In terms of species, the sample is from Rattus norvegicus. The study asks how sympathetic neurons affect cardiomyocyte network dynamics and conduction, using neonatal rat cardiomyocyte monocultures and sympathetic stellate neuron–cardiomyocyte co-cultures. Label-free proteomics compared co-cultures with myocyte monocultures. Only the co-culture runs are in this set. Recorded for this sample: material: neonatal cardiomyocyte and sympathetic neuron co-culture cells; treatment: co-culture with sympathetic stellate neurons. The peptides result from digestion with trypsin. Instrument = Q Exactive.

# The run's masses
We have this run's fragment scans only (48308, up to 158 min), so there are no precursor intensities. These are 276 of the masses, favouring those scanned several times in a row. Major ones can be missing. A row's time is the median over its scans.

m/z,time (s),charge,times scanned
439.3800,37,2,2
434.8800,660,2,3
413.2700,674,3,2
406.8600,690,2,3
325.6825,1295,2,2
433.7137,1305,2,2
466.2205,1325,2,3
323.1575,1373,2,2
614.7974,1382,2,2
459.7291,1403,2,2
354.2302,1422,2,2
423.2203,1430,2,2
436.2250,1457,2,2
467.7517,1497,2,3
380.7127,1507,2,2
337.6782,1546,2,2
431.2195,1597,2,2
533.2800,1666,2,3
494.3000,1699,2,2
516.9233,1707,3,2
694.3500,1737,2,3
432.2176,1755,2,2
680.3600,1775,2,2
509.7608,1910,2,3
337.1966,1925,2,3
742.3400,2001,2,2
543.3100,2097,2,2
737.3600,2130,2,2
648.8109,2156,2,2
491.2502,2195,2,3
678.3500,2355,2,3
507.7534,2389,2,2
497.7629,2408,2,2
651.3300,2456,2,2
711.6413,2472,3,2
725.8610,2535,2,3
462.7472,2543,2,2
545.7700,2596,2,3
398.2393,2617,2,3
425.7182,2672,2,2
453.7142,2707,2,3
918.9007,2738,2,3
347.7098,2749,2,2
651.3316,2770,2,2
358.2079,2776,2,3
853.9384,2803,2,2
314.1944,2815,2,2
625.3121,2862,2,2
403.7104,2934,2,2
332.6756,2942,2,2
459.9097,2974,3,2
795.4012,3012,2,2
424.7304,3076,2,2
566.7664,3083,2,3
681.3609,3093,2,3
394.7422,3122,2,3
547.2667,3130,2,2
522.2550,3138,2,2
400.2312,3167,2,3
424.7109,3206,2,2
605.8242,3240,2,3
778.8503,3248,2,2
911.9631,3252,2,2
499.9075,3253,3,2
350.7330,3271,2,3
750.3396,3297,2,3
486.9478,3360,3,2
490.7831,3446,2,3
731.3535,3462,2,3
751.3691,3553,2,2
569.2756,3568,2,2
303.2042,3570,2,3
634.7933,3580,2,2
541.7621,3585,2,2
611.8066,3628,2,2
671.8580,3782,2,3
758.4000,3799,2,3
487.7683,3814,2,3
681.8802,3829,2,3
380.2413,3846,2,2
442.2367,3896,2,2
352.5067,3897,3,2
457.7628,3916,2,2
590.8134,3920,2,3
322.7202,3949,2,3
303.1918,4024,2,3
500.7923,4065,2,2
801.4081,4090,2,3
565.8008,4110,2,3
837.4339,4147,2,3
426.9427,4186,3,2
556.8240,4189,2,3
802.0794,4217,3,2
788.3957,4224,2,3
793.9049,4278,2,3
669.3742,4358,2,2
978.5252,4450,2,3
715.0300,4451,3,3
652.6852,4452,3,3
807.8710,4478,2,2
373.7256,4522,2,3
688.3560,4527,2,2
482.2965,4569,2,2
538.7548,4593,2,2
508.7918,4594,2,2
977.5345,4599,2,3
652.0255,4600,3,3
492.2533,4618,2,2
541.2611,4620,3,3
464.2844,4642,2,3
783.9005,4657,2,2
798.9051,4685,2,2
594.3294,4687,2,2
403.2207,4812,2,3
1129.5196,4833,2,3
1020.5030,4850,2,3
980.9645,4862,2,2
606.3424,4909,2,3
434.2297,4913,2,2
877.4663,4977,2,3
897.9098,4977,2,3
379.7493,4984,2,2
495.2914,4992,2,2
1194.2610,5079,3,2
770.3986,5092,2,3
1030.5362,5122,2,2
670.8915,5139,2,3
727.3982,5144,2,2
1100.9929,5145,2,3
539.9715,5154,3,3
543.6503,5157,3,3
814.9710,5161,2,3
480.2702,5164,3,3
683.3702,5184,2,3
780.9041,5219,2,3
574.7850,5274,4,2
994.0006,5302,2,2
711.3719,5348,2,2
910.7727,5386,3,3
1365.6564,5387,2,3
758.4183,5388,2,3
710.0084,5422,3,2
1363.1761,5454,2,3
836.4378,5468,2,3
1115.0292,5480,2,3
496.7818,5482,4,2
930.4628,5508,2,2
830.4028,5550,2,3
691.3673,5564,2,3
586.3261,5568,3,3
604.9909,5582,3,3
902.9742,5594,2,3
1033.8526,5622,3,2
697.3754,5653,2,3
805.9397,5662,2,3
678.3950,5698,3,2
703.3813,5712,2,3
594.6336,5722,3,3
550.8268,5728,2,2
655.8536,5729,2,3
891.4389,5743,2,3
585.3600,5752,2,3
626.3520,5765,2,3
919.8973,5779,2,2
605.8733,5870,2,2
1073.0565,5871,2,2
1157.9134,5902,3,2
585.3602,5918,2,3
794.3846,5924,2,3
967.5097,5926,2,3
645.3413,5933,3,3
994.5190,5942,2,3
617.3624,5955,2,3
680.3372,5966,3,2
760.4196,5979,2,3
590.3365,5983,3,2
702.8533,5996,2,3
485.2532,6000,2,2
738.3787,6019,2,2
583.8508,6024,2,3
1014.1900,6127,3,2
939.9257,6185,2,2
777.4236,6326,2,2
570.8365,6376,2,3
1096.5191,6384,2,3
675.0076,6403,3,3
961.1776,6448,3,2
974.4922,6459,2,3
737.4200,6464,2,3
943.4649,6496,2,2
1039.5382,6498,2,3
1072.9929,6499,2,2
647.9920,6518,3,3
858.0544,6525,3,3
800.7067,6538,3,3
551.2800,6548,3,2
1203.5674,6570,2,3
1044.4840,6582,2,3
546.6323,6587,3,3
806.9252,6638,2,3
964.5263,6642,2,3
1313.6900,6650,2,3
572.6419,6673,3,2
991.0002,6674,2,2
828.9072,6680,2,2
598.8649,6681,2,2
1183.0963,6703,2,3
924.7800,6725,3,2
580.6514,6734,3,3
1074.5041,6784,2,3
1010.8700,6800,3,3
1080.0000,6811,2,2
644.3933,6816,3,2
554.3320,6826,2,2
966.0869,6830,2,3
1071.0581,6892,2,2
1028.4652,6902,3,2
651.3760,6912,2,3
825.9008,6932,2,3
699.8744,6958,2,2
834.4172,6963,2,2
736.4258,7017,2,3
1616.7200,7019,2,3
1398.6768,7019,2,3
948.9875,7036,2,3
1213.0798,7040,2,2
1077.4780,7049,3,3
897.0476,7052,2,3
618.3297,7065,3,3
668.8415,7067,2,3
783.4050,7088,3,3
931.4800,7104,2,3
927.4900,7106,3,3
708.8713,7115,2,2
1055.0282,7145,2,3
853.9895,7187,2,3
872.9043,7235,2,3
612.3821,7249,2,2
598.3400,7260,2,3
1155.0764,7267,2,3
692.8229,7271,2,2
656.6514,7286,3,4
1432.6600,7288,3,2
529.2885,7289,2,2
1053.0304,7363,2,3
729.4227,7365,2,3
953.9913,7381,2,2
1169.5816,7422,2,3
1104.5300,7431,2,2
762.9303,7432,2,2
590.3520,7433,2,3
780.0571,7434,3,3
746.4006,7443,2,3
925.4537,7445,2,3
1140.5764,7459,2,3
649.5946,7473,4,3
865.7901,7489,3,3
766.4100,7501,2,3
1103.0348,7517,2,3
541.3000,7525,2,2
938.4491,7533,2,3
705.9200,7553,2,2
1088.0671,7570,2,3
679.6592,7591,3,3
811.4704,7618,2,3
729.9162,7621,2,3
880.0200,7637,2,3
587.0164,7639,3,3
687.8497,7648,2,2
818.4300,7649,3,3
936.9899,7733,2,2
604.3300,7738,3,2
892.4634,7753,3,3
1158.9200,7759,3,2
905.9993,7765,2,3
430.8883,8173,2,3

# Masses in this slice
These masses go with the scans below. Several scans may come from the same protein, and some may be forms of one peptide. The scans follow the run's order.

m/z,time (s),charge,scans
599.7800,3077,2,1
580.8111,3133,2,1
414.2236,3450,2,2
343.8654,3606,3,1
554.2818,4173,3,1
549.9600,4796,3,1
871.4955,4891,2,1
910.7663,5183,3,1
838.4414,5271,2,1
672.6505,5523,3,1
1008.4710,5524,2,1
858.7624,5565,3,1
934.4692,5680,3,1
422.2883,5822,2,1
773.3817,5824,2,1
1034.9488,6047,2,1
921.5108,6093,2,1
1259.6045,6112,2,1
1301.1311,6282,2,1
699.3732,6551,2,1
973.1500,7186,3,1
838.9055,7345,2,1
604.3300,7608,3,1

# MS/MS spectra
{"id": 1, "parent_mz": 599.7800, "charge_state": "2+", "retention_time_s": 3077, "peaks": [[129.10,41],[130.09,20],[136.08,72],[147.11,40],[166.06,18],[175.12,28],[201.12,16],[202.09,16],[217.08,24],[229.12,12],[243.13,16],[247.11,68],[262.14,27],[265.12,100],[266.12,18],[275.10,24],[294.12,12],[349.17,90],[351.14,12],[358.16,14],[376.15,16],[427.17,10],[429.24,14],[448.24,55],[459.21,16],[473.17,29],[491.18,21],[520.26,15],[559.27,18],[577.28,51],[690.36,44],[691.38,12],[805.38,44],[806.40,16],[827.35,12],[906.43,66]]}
Candidate peptides: {"EYTDLEVSDK": 0.90}
From: Reticulon-4 (Rtn4, Q9JK11)
Ion assignments:
  129.10 y1-H2O
  130.09 y1-NH3
  136.08 Y immonium
  147.11 y1
  201.12 internal DL-CO
  217.08 internal TD
  229.12 internal DL
  262.14 y2
  265.12 a2
  275.10 b2-H2O
  349.17 y3
  358.16 internal DLE
  376.15 b3-H2O
  448.24 y4
  459.21 internal TDLE
  491.18 b4-H2O
  559.27 y5-H2O
  577.28 y5
  690.36 y6
  906.43 y8

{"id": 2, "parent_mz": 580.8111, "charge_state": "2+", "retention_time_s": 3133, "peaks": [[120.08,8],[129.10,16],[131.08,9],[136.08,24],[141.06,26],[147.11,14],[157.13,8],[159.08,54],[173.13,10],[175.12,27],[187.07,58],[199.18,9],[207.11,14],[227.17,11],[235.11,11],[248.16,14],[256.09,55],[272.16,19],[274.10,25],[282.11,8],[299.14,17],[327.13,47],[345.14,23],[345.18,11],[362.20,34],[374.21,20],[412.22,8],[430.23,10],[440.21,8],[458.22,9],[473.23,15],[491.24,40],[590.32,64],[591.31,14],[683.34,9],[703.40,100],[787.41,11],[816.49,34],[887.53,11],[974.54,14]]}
Candidate peptides: {"GESAILVENTK": 0.99}
From: Reticulon-4 (Rtn4, Q9JK11)
Ion assignments:
  129.10 y1-H2O
  147.11 y1
  159.08 a2
  187.07 b2
  199.18 internal IL-CO
  227.17 internal IL
  248.16 y2
  256.09 b3-H2O
  272.16 internal SAI
  274.10 b3
  327.13 b4-H2O
  345.14 b4
  345.18 y3-NH3
  362.20 y3
  430.23 a5
  440.21 b5-H2O
  458.22 b5
  473.23 y4-H2O
  491.24 y4
  590.32 y5
  703.40 y6
  816.49 y7
  887.53 y8
  974.54 y9

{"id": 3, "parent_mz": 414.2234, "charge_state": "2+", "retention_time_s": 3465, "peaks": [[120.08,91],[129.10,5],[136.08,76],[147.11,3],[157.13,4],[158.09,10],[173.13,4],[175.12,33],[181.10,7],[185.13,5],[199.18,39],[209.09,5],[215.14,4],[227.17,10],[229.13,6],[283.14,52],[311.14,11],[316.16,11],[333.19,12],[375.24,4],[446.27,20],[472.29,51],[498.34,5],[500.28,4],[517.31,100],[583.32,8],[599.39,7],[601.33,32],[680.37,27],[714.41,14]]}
Candidate peptides: {"FYALSAR": 0.99}
From: Calreticulin (Calr, P18418)
Ion assignments:
  120.08 F immonium
  136.08 Y immonium
  157.13 internal AL-CO
  158.09 y1-NH3
  175.12 y1
  185.13 internal AL
  229.13 y2-NH3
  283.14 a2
  311.14 b2
  316.16 y3-NH3
  333.19 y3
  446.27 y4
  500.28 y5-NH3
  517.31 y5
  680.37 y6

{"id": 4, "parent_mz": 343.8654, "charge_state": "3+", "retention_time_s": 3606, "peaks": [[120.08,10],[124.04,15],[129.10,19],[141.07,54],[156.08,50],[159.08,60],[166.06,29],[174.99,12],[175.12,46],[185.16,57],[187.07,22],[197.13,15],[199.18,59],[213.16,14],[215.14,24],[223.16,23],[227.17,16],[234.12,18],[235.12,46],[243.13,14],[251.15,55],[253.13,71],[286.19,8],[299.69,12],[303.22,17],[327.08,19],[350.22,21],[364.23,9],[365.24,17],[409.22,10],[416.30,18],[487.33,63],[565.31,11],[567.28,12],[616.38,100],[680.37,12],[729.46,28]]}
Candidate peptides: {"NWIEALRK": 0.99}
From: TRIO and F-actin binding protein (Triobp, A0ABK0LC42)
Ion assignments:
  129.10 y1-H2O
  286.19 y2-NH3
  299.69 y5-H2O^2
  303.22 y2
  365.24 y6^2
  416.30 y3
  487.33 y4
  616.38 y5
  729.46 y6

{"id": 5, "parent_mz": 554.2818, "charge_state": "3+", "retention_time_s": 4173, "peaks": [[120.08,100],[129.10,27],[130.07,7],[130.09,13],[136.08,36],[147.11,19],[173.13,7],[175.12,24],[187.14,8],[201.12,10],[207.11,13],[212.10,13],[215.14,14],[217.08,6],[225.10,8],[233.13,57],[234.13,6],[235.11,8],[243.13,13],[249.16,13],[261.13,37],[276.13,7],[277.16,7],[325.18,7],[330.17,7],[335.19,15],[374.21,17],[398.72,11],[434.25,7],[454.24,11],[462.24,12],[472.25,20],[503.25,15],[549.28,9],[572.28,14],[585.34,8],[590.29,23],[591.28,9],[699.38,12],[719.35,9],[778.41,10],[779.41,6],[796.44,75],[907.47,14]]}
Candidate peptides: {"PYLESFQPNLHSTK": 0.99}
From: Reticulon-4 (Rtn4, Q9JK11)
Ion assignments:
  120.08 F immonium
  129.10 y1-H2O
  130.09 y1-NH3
  136.08 Y immonium
  147.11 y1
  207.11 internal SF-CO
  212.10 internal PN
  225.10 internal HS
  233.13 a2
  235.11 internal SF
  249.16 internal YL-CO
  261.13 b2
  276.13 internal FQ
  277.16 internal YL
  330.17 internal LES
  335.19 y3
  374.21 b3
  398.72 y7^2
  454.24 y4-H2O
  472.25 y4
  503.25 b4
  549.28 internal PNLHS
  572.28 b5-H2O
  585.34 y5
  590.29 b5
  699.38 y6
  719.35 b6-H2O
  778.41 y7-H2O
  779.41 y7-NH3
  796.44 y7
  907.47 y8-NH3

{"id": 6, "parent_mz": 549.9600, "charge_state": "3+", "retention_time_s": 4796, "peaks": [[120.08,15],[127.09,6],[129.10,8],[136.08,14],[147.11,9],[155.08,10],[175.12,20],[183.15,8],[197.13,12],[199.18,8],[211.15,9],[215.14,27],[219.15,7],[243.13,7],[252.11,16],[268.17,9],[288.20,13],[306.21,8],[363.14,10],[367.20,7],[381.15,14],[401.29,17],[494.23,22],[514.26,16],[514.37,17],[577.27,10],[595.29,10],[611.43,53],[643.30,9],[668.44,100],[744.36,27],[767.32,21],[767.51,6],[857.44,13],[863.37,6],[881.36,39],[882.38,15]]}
Candidate peptides: {"HNELTGDNVGPLILR": 0.90}
From: CDGSH iron-sulfur domain-containing protein 2 (Cisd2, A0ABK0LB68)
Ion assignments:
  127.09 internal GP-CO
  155.08 internal GP
  175.12 y1
  183.15 internal PL-CO
  197.13 internal LT-H2O
  211.15 internal PL
  215.14 internal LT
  252.11 b2
  268.17 internal GPL
  288.20 y2
  306.21 y5^2
  363.14 b3-H2O
  381.15 b3
  401.29 y3
  494.23 b4
  514.37 y4
  577.27 b5-H2O
  595.29 b5
  611.43 y5
  668.44 y6
  767.32 b7
  767.51 y7
  863.37 b8-H2O
  881.36 b8
Looks chimeric with: ELLTEFGYK, charge 2, m/z 550.29; its peaks: y1 147.11, b2 243.13, y3 367.20, y4 514.26, y5 643.30, y6 744.36, y7 857.44

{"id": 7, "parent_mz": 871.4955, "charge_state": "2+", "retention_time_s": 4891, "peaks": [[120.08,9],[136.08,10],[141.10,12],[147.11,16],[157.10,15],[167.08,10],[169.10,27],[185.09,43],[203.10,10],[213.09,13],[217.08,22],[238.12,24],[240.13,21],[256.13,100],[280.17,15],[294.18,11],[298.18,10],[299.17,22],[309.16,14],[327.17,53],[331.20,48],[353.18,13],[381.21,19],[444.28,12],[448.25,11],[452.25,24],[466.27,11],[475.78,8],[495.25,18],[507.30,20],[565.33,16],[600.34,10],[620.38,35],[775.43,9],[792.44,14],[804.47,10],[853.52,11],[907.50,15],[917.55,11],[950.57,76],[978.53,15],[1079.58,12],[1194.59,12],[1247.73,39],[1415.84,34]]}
Candidate peptides: {"SPAAPAPSLPPAAAVLPSK": 0.99}
From: Reticulon-4 (Rtn4, Q9JK11)
Ion assignments:
  141.10 internal PA-CO
  147.11 y1
  157.10 a2
  167.08 b2-H2O
  169.10 internal PA
  185.09 b2
  238.12 b3-H2O
  240.13 internal PAA
  256.13 b3
  280.17 internal PSL-H2O
  298.18 internal PSL
  299.17 a4
  309.16 b4-H2O
  327.17 b4
  331.20 y3
  444.28 y4
  466.27 internal PAPSL
  475.78 y10^2
  495.25 b6
  792.44 b9
  853.52 y9
  950.57 y10
  1247.73 y13
  1415.84 y15

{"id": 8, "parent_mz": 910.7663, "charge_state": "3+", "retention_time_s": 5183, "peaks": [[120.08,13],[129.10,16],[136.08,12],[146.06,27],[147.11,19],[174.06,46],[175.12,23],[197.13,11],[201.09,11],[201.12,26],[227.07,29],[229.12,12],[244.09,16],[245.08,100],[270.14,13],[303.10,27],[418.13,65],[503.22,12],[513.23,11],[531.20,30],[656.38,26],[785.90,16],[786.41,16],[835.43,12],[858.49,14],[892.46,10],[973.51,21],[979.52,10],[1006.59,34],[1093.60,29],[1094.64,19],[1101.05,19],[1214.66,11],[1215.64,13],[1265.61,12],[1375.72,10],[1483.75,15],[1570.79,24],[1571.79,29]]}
Candidate peptides: {"[+42.0106]-MEDIDQSSLVSSSTDSPPRPPPAFK": 0.90}
From: Reticulon-4 (Rtn4, Q9JK11)
Ion assignments:
  120.08 F immonium
  129.10 y1-H2O
  146.06 a1
  147.11 y1
  174.06 b1
  201.12 internal SL
  227.07 internal ED-H2O
  229.12 internal DI
  244.09 internal DQ
  245.08 internal ED
  303.10 b2
  418.13 b3
  531.20 b4
  656.38 y6
  785.90 y15^2
  835.43 y16^2
  1006.59 y9
  1093.60 y10
  1483.75 y14
  1570.79 y15
  1571.79 y15 M+1

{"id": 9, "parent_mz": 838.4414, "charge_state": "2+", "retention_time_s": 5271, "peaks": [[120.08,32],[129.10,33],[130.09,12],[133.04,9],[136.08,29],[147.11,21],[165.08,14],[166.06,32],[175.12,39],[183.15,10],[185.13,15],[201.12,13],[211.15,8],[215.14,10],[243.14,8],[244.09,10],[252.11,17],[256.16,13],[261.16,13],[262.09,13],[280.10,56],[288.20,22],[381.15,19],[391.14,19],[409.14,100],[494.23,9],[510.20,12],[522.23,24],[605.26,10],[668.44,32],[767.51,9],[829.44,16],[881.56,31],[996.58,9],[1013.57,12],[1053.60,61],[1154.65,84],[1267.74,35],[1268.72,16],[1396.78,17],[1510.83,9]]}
Against scan 6, this peptide measures about 28.01 Da heavier. Recurring here: that scan's y1, y2, y6 and y7. Moved by the same mass: scan 6's b4 to 522.23.
Candidate peptides: {"[+27.9949]-HNELTGDNVGPLILR": 0.90}
From: CDGSH iron-sulfur domain-containing protein 2 (Cisd2, A0ABK0LB68)
Ion assignments:
  166.06 b1
  175.12 y1
  183.15 internal PL-CO
  211.15 internal PL
  215.14 internal LT
  244.09 internal NE
  252.11 a2
  262.09 b2-H2O
  280.10 b2
  288.20 y2
  381.15 a3
  391.14 b3-H2O
  409.14 b3
  494.23 a4
  522.23 b4
  605.26 b5-H2O
  668.44 y6
  767.51 y7
  829.44 p-H2O^2
  881.56 y8
  996.58 y9
  1053.60 y10
  1154.65 y11
  1267.74 y12
  1396.78 y13
  1510.83 y14

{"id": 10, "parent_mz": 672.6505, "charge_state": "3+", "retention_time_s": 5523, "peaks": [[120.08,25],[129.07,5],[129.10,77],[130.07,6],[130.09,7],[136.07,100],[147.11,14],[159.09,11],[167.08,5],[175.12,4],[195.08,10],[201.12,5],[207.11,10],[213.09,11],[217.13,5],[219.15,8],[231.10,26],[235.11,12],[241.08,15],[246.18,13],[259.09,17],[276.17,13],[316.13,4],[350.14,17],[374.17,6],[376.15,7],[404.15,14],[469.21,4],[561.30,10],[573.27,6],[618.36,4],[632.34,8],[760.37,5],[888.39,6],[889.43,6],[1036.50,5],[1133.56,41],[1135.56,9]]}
Candidate peptides: {"EEYADFKPFEQAWEVK": 0.99}
From: Reticulon-4 (Rtn4, Q9JK11)
Ion assignments:
  120.08 F immonium
  129.10 y1-H2O
  130.09 y1-NH3
  136.07 Y immonium
  147.11 y1
  159.09 W immonium
  207.11 internal YA-CO
  231.10 a2
  235.11 internal YA
  241.08 b2-H2O
  246.18 y2
  259.09 b2
  276.17 internal FK
  316.13 internal WE
  350.14 internal YAD
  374.17 internal PFE
  404.15 b3-H2O
  561.30 y4
  632.34 y5
  889.43 y7
  1036.50 y8
  1133.56 y9

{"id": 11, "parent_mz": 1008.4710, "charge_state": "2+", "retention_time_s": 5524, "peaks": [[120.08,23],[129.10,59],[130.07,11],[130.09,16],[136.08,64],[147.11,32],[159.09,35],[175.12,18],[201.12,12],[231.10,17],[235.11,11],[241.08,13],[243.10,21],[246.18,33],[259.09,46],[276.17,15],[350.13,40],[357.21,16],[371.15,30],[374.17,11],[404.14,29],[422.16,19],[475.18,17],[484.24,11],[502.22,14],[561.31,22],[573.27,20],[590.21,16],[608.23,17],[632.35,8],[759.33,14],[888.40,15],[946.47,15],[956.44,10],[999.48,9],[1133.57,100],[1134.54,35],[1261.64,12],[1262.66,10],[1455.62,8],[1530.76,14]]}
The same neutral mass as scan 10, at another charge and at about the same time. Recurring here: scan 10's b2, y1, y2, y4, y5 and y9.
Candidate peptides: {"EEYADFKPFEQAWEVK": 0.99}
From: Reticulon-4 (Rtn4, Q9JK11)
Ion assignments:
  120.08 F immonium
  129.10 y1-H2O
  130.09 y1-NH3
  136.08 Y immonium
  147.11 y1
  159.09 W immonium
  231.10 a2
  235.11 internal YA
  241.08 b2-H2O
  246.18 y2
  259.09 b2
  276.17 internal FK
  350.13 internal YAD
  357.21 y3-H2O
  374.17 internal PFE
  404.14 b3-H2O
  422.16 b3
  475.18 b4-H2O
  561.31 y4
  573.27 internal PFEQA
  590.21 b5-H2O
  608.23 b5
  632.35 y5
  999.48 p-H2O^2
  1133.57 y9
  1261.64 y10
  1455.62 b12

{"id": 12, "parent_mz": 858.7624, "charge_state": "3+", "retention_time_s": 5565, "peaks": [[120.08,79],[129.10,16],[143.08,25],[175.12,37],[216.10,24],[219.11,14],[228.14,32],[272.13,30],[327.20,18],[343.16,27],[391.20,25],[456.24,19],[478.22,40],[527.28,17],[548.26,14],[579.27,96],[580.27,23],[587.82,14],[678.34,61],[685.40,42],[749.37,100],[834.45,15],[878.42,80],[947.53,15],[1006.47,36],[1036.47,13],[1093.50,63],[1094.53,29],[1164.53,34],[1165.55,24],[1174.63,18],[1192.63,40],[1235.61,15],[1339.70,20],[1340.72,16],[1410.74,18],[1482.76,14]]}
Candidate peptides: {"AAEALALGHLSSAFAASQEAVTSSER": 0.99}
From: GPI-anchor transamidase component PIGS (Pigs, Q5XI31)
Ion assignments:
  120.08 F immonium
  143.08 b2
  175.12 y1
  216.10 internal SQ
  219.11 internal AF
  272.13 b3
  343.16 b4
  391.20 y3
  456.24 b5
  478.22 y4
  527.28 b6
  579.27 y5
  587.82 b13-H2O^2
  678.34 y6
  749.37 y7
  834.45 b9
  878.42 y8
  947.53 b10
  1006.47 y9
  1093.50 y10
  1164.53 y11
  1174.63 b13-H2O
  1192.63 b13
  1235.61 y12
  1339.70 b14
  1410.74 b15

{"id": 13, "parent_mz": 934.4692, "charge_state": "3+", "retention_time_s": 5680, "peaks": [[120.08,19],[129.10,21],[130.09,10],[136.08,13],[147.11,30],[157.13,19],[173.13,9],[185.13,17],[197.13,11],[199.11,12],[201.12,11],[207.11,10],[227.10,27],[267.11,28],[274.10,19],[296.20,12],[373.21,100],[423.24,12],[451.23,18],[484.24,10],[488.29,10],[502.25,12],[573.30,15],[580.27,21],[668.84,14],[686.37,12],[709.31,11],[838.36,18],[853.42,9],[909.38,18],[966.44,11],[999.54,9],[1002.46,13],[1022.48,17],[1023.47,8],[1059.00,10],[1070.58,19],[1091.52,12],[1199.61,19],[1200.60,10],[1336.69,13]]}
Candidate peptides: {"ALEHEEEALSLGSVHEAEALLAEPEK": 0.99}
From: GPI-anchor transamidase component PIGS (Pigs, Q5XI31)
Ion assignments:
  129.10 y1-H2O
  130.09 y1-NH3
  147.11 y1
  157.13 a2
  173.13 internal LS-CO
  185.13 b2
  199.11 internal EP-CO
  201.12 internal LS
  227.10 internal EP
  267.11 internal EH
  373.21 y3
  423.24 a4
  451.23 b4
  484.24 y4-H2O
  502.25 y4
  573.30 y5
  580.27 b5
  668.84 y12^2
  686.37 y6
  709.31 b6
  838.36 b7
  909.38 b8
  966.44 b18^2
  999.54 y9
  1022.48 b9
  1070.58 y10
  1091.52 b10-H2O
  1199.61 y11
  1336.69 y12

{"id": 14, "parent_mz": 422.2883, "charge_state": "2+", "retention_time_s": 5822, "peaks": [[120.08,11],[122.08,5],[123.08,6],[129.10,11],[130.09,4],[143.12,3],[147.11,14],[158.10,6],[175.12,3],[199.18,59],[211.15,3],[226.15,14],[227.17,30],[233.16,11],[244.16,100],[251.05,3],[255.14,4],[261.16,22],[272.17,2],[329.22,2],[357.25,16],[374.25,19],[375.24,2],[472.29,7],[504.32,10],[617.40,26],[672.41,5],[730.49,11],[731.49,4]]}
Candidate peptides: {"IFLLLPK": 0.30, "IFLILPK": 0.30, "LFILLPK": 0.30}
From: RCG37576 (rCG_37576, A6K819)
Ion assignments, assuming the first:
  120.08 F immonium
  129.10 y1-H2O
  130.09 y1-NH3
  147.11 y1
  199.18 internal LL-CO
  211.15 internal LP
  226.15 y2-H2O
  227.17 internal LL
  233.16 a2
  244.16 y2
  261.16 b2
  357.25 y3
  374.25 b3
  730.49 y6

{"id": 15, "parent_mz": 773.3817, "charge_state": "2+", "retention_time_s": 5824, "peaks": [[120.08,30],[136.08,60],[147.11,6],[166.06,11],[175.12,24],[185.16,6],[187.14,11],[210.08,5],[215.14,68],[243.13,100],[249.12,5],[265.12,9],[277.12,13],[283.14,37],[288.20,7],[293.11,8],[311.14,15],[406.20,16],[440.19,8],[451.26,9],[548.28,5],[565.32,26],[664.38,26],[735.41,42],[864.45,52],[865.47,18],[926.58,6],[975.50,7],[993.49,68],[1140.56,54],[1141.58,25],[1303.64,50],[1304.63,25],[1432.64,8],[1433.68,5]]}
Candidate peptides: {"IEYFEEAVNYLR": 0.99}
From: Acyl-coenzyme A thioesterase 2, mitochondrial (Acot2, O55171) (or a close relative)
Ion assignments:
  120.08 F immonium
  136.08 Y immonium
  175.12 y1
  215.14 a2
  243.13 b2
  249.12 internal FE-CO
  265.12 internal EY-CO
  277.12 internal FE
  283.14 internal YF-CO
  288.20 y2
  293.11 internal EY
  311.14 internal YF
  406.20 b3
  451.26 y3
  548.28 y4-NH3
  565.32 y4
  664.38 y5
  735.41 y6
  864.45 y7
  975.50 y8-H2O
  993.49 y8
  1140.56 y9
  1303.64 y10

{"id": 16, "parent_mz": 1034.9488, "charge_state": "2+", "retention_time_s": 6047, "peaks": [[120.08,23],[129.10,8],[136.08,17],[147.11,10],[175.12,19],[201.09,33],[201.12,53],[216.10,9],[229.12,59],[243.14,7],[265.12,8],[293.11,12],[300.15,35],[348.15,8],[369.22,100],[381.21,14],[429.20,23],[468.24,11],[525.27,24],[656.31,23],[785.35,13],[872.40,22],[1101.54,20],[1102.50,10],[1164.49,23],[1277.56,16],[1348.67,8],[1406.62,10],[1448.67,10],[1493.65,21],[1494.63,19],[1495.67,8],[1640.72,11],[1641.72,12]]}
Candidate peptides: {"DLAEFSELEYSEMGSSFK": 0.90}
From: Reticulon-4 (Rtn4, Q9JK11)
Ion assignments:
  120.08 F immonium
  129.10 y1-H2O
  136.08 Y immonium
  147.11 y1
  201.09 internal AE
  201.12 a2
  229.12 b2
  243.14 internal EL
  265.12 internal EY-CO
  293.11 internal EY
  300.15 b3
  381.21 y3
  429.20 b4
  468.24 y4
  525.27 y5
  656.31 y6
  785.35 y7
  872.40 y8
  1164.49 y10
  1277.56 y11
  1406.62 y12
  1493.65 y13
  1640.72 y14
  1641.72 y14 M+1

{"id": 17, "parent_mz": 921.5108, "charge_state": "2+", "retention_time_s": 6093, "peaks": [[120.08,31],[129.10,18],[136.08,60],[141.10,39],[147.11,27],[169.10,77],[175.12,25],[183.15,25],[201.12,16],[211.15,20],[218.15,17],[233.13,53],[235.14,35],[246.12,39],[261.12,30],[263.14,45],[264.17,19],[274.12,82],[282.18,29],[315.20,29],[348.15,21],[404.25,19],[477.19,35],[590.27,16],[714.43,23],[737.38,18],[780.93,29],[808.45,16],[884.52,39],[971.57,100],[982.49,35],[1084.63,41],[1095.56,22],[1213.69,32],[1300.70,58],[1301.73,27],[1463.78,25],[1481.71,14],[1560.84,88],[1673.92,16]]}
Candidate peptides: {"APLPYSEISGLNALQLR": 0.99}
From: GPI-anchor transamidase component PIGS (Pigs, Q5XI31)
Ion assignments:
  136.08 Y immonium
  141.10 a2
  169.10 b2
  175.12 y1
  183.15 internal PL-CO
  201.12 internal IS
  211.15 internal PL
  233.13 internal PY-CO
  261.12 internal PY
  264.17 b3-H2O
  282.18 b3
  348.15 internal PYS
  714.43 y6
  780.93 y14^2
  884.52 y8
  971.57 y9
  1084.63 y10
  1213.69 y11
  1300.70 y12
  1463.78 y13
  1560.84 y14
  1673.92 y15

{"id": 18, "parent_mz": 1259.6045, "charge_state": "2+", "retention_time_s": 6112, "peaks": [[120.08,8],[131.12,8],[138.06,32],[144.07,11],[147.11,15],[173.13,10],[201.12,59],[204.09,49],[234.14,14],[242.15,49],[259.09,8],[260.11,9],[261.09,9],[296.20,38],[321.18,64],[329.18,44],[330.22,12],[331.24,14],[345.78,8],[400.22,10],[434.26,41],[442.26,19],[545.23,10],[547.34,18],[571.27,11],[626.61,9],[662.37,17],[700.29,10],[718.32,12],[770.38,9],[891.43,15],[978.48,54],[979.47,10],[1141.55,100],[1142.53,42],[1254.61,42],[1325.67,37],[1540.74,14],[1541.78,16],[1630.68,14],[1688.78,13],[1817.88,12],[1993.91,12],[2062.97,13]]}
Candidate peptides: {"ISLQMEEFNTAIYSNDDLLSSK": 0.99}
From: Reticulon-4 (Rtn4, Q9JK11)
Ion assignments:
  120.08 F immonium
  147.11 y1
  173.13 a2
  201.12 b2
  234.14 y2
  242.15 internal LQ
  259.09 internal EE
  260.11 internal QM
  261.09 internal ME
  296.20 b3-H2O
  321.18 y3
  329.18 internal SLQ
  400.22 internal NTAI
  434.26 y4
  442.26 b4
  547.34 y5
  662.37 y6
  891.43 y8
  978.48 b8
  1141.55 y10
  1254.61 y11
  1325.67 y12
  1540.74 b13

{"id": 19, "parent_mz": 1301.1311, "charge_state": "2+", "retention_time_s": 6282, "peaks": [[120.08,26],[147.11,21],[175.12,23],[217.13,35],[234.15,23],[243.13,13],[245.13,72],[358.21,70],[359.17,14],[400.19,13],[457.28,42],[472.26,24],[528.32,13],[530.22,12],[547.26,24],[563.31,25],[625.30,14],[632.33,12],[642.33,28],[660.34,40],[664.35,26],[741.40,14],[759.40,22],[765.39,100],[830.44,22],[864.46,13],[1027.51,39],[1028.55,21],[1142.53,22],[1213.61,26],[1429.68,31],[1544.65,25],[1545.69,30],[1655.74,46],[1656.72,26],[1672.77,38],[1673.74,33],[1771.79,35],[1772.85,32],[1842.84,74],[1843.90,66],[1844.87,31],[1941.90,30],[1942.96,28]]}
Candidate peptides: {"TSNPFLVAVQDSEADYVTTDTLSK": 0.98}
From: Reticulon-4 (Rtn4, Q9JK11)
Ion assignments:
  120.08 F immonium
  147.11 y1
  217.13 internal PF-CO
  234.15 y2
  245.13 internal PF
  358.21 internal PFL
  359.17 internal NPF
  400.19 b4
  457.28 internal PFLV
  472.26 internal NPFL
  528.32 internal PFLVA
  530.22 b5-NH3
  547.26 b5
  563.31 y5
  642.33 b6-H2O
  660.34 b6
  664.35 y6
  741.40 b7-H2O
  759.40 b7
  765.39 y7
  830.44 b8
  864.46 y8
  1027.51 y9
  1213.61 y11
  1429.68 y13
  1655.74 y15-NH3
  1672.77 y15
  1842.84 y17
  1941.90 y18

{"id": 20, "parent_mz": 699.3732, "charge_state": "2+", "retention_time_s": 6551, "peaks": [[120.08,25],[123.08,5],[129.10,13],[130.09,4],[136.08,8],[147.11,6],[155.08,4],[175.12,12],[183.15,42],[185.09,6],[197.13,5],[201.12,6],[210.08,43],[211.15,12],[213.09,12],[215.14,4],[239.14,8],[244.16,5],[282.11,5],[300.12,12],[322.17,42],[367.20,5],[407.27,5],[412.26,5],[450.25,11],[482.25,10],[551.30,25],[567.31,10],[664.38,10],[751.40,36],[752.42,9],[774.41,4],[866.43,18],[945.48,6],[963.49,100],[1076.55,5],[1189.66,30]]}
Candidate peptides: {"[-17.0265]-QLPLPDSITGFAR": 0.99}
From: CDGSH iron-sulfur domain-containing protein 2 (Cisd2, A0ABK0LB68)
Ion assignments:
  120.08 F immonium
  175.12 y1
  183.15 internal LP-CO
  185.09 internal PD-CO
  197.13 a2
  201.12 internal SI
  211.15 internal LP
  213.09 internal PD
  215.14 internal IT
  282.11 internal PDS-H2O
  300.12 internal PDS
  322.17 b3
  367.20 y7-H2O^2
  450.25 y4
  482.25 y9^2
  551.30 y5
  664.38 y6
  751.40 y7
  866.43 y8
  945.48 y9-H2O
  963.49 y9

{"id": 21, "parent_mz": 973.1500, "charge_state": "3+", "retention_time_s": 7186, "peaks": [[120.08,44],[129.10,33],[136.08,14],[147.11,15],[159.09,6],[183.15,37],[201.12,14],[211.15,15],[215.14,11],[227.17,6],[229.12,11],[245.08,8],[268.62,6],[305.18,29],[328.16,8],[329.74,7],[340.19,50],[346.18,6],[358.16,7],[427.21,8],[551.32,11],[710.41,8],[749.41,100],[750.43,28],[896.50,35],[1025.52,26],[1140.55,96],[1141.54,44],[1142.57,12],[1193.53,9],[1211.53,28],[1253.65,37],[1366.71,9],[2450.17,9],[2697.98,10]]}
Candidate peptides: {"IKESETFSDSSPIEIIDEFPTFVSAK selected as M+1": 0.90}
From: Reticulon-4 (Rtn4, Q9JK11)
Ion assignments:
  120.08 F immonium
  129.10 y1-H2O
  147.11 y1
  183.15 internal PI-CO
  201.12 y2-NH3
  211.15 internal PI
  227.17 internal II
  229.12 internal ID
  305.18 y3
  328.16 internal FPT-H2O
  340.19 internal PIE
  346.18 internal FPT
  427.21 internal SPIE
  551.32 y5
  749.41 y7
  896.50 y8
  1025.52 y9
  1140.55 y10
  1193.53 b11-H2O
  1211.53 b11
  1253.65 y11
  1366.71 y12

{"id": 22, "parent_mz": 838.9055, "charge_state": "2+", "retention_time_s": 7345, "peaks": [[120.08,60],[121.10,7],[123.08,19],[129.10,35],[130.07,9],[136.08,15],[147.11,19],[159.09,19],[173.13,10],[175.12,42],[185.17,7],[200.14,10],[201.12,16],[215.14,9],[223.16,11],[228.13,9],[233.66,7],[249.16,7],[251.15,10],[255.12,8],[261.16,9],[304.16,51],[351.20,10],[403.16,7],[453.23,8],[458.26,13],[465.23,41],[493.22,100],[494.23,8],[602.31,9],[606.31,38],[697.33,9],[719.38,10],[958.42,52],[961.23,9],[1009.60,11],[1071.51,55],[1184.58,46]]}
Candidate peptides: {"C[+39.9949]VLHLLTYFQDER": 0.35}
From: Nucleoporin NUP188 (Nup188, F1LRC6), if the peptide is right
Ion assignments:
  120.08 F immonium
  136.08 Y immonium
  175.12 y1
  215.14 internal LT
  223.16 internal LH-CO
  251.15 internal LH
  304.16 y2
  493.22 b4
  606.31 b5
  719.38 b6
  958.42 y7
  1071.51 y8
  1184.58 y9

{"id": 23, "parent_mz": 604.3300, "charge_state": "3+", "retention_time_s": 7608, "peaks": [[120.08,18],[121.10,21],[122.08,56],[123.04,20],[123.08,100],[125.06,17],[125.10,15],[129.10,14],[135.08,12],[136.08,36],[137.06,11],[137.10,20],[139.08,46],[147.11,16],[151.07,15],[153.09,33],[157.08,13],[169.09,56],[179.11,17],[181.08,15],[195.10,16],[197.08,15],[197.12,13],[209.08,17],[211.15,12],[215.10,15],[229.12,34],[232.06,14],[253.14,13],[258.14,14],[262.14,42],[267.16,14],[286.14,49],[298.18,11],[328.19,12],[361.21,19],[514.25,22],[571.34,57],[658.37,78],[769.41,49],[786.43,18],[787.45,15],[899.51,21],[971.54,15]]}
Candidate peptides: {"DGLLDVVEALQSPLVDK": 0.99}
From: Acyl-coenzyme A thioesterase 2, mitochondrial (Acot2, O55171)
Ion assignments:
  129.10 y1-H2O
  147.11 y1
  258.14 a3
  262.14 y2
  286.14 b3
  298.18 internal SPL
  328.19 internal LDV
  361.21 y3
  514.25 b5
  571.34 y5
  658.37 y6
  769.41 y7-NH3
  786.43 y7
  899.51 y8

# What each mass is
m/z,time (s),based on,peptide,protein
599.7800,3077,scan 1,EYTDLEVSDK,Rtn4
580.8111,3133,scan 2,GESAILVENTK,Rtn4
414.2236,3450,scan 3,FYALSAR,Calr
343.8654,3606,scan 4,NWIEALRK,Triobp
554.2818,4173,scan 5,PYLESFQPNLHSTK,Rtn4
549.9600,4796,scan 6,HNELTGDNVGPLILR,Cisd2
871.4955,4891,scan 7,SPAAPAPSLPPAAAVLPSK,Rtn4
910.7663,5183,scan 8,[+42.0106]-MEDIDQSSLVSSSTDSPPRPPPAFK,Rtn4
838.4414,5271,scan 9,[+27.9949]-HNELTGDNVGPLILR,Cisd2
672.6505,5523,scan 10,EEYADFKPFEQAWEVK,Rtn4
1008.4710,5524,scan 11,EEYADFKPFEQAWEVK,Rtn4
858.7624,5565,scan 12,AAEALALGHLSSAFAASQEAVTSSER,Pigs
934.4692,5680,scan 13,ALEHEEEALSLGSVHEAEALLAEPEK,Pigs
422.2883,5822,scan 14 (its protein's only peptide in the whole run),IFLLLPK (I or L uncertain),RCG37576 (A6K819) (rests on one peptide)
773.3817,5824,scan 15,IEYFEEAVNYLR,Acot2 (or a close relative)
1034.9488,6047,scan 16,DLAEFSELEYSEMGSSFK,Rtn4
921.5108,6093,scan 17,APLPYSEISGLNALQLR,Pigs
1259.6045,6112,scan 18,ISLQMEEFNTAIYSNDDLLSSK,Rtn4
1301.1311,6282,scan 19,TSNPFLVAVQDSEADYVTTDTLSK,Rtn4
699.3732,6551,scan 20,[-17.0265]-QLPLPDSITGFAR,Cisd2
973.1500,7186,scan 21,IKESETFSDSSPIEIIDEFPTFVSAK selected as M+1,Rtn4
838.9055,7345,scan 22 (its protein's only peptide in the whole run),C[+39.9949]VLHLLTYFQDER (only a guess),"Nup188, if the peptide is right (rests on one peptide)"
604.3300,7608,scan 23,DGLLDVVEALQSPLVDK,Acot2

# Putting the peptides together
- Scans 1, 2, 5, 7, 8, 10, 11, 16, 18, 19 and 21: 10 peptides of Reticulon-4 (Rtn4, Q9JK11). These scans cover residues 1-25, 111-129, 276-293, 298-308, 364-379, 491-514, 773-786, 802-823, 827-852 and 861-870 of its 1163 residues.
- Scans 6, 9 and 20: 2 peptides of CDGSH iron-sulfur domain-containing protein 2 (Cisd2, A0ABK0LB68). These scans cover residues 20-32 and 117-131 of its 135 residues.
- Scans 12, 13 and 17: 3 peptides of GPI-anchor transamidase component PIGS (Pigs, Q5XI31). These scans cover residues 44-60, 111-136 and 475-500 of its 555 residues.
- Scans 15 and 23: 2 peptides of Acyl-coenzyme A thioesterase 2, mitochondrial (Acot2, O55171). These scans cover residues 246-257 and 328-344 of its 453 residues. 1 of the peptides could also come from a close relative.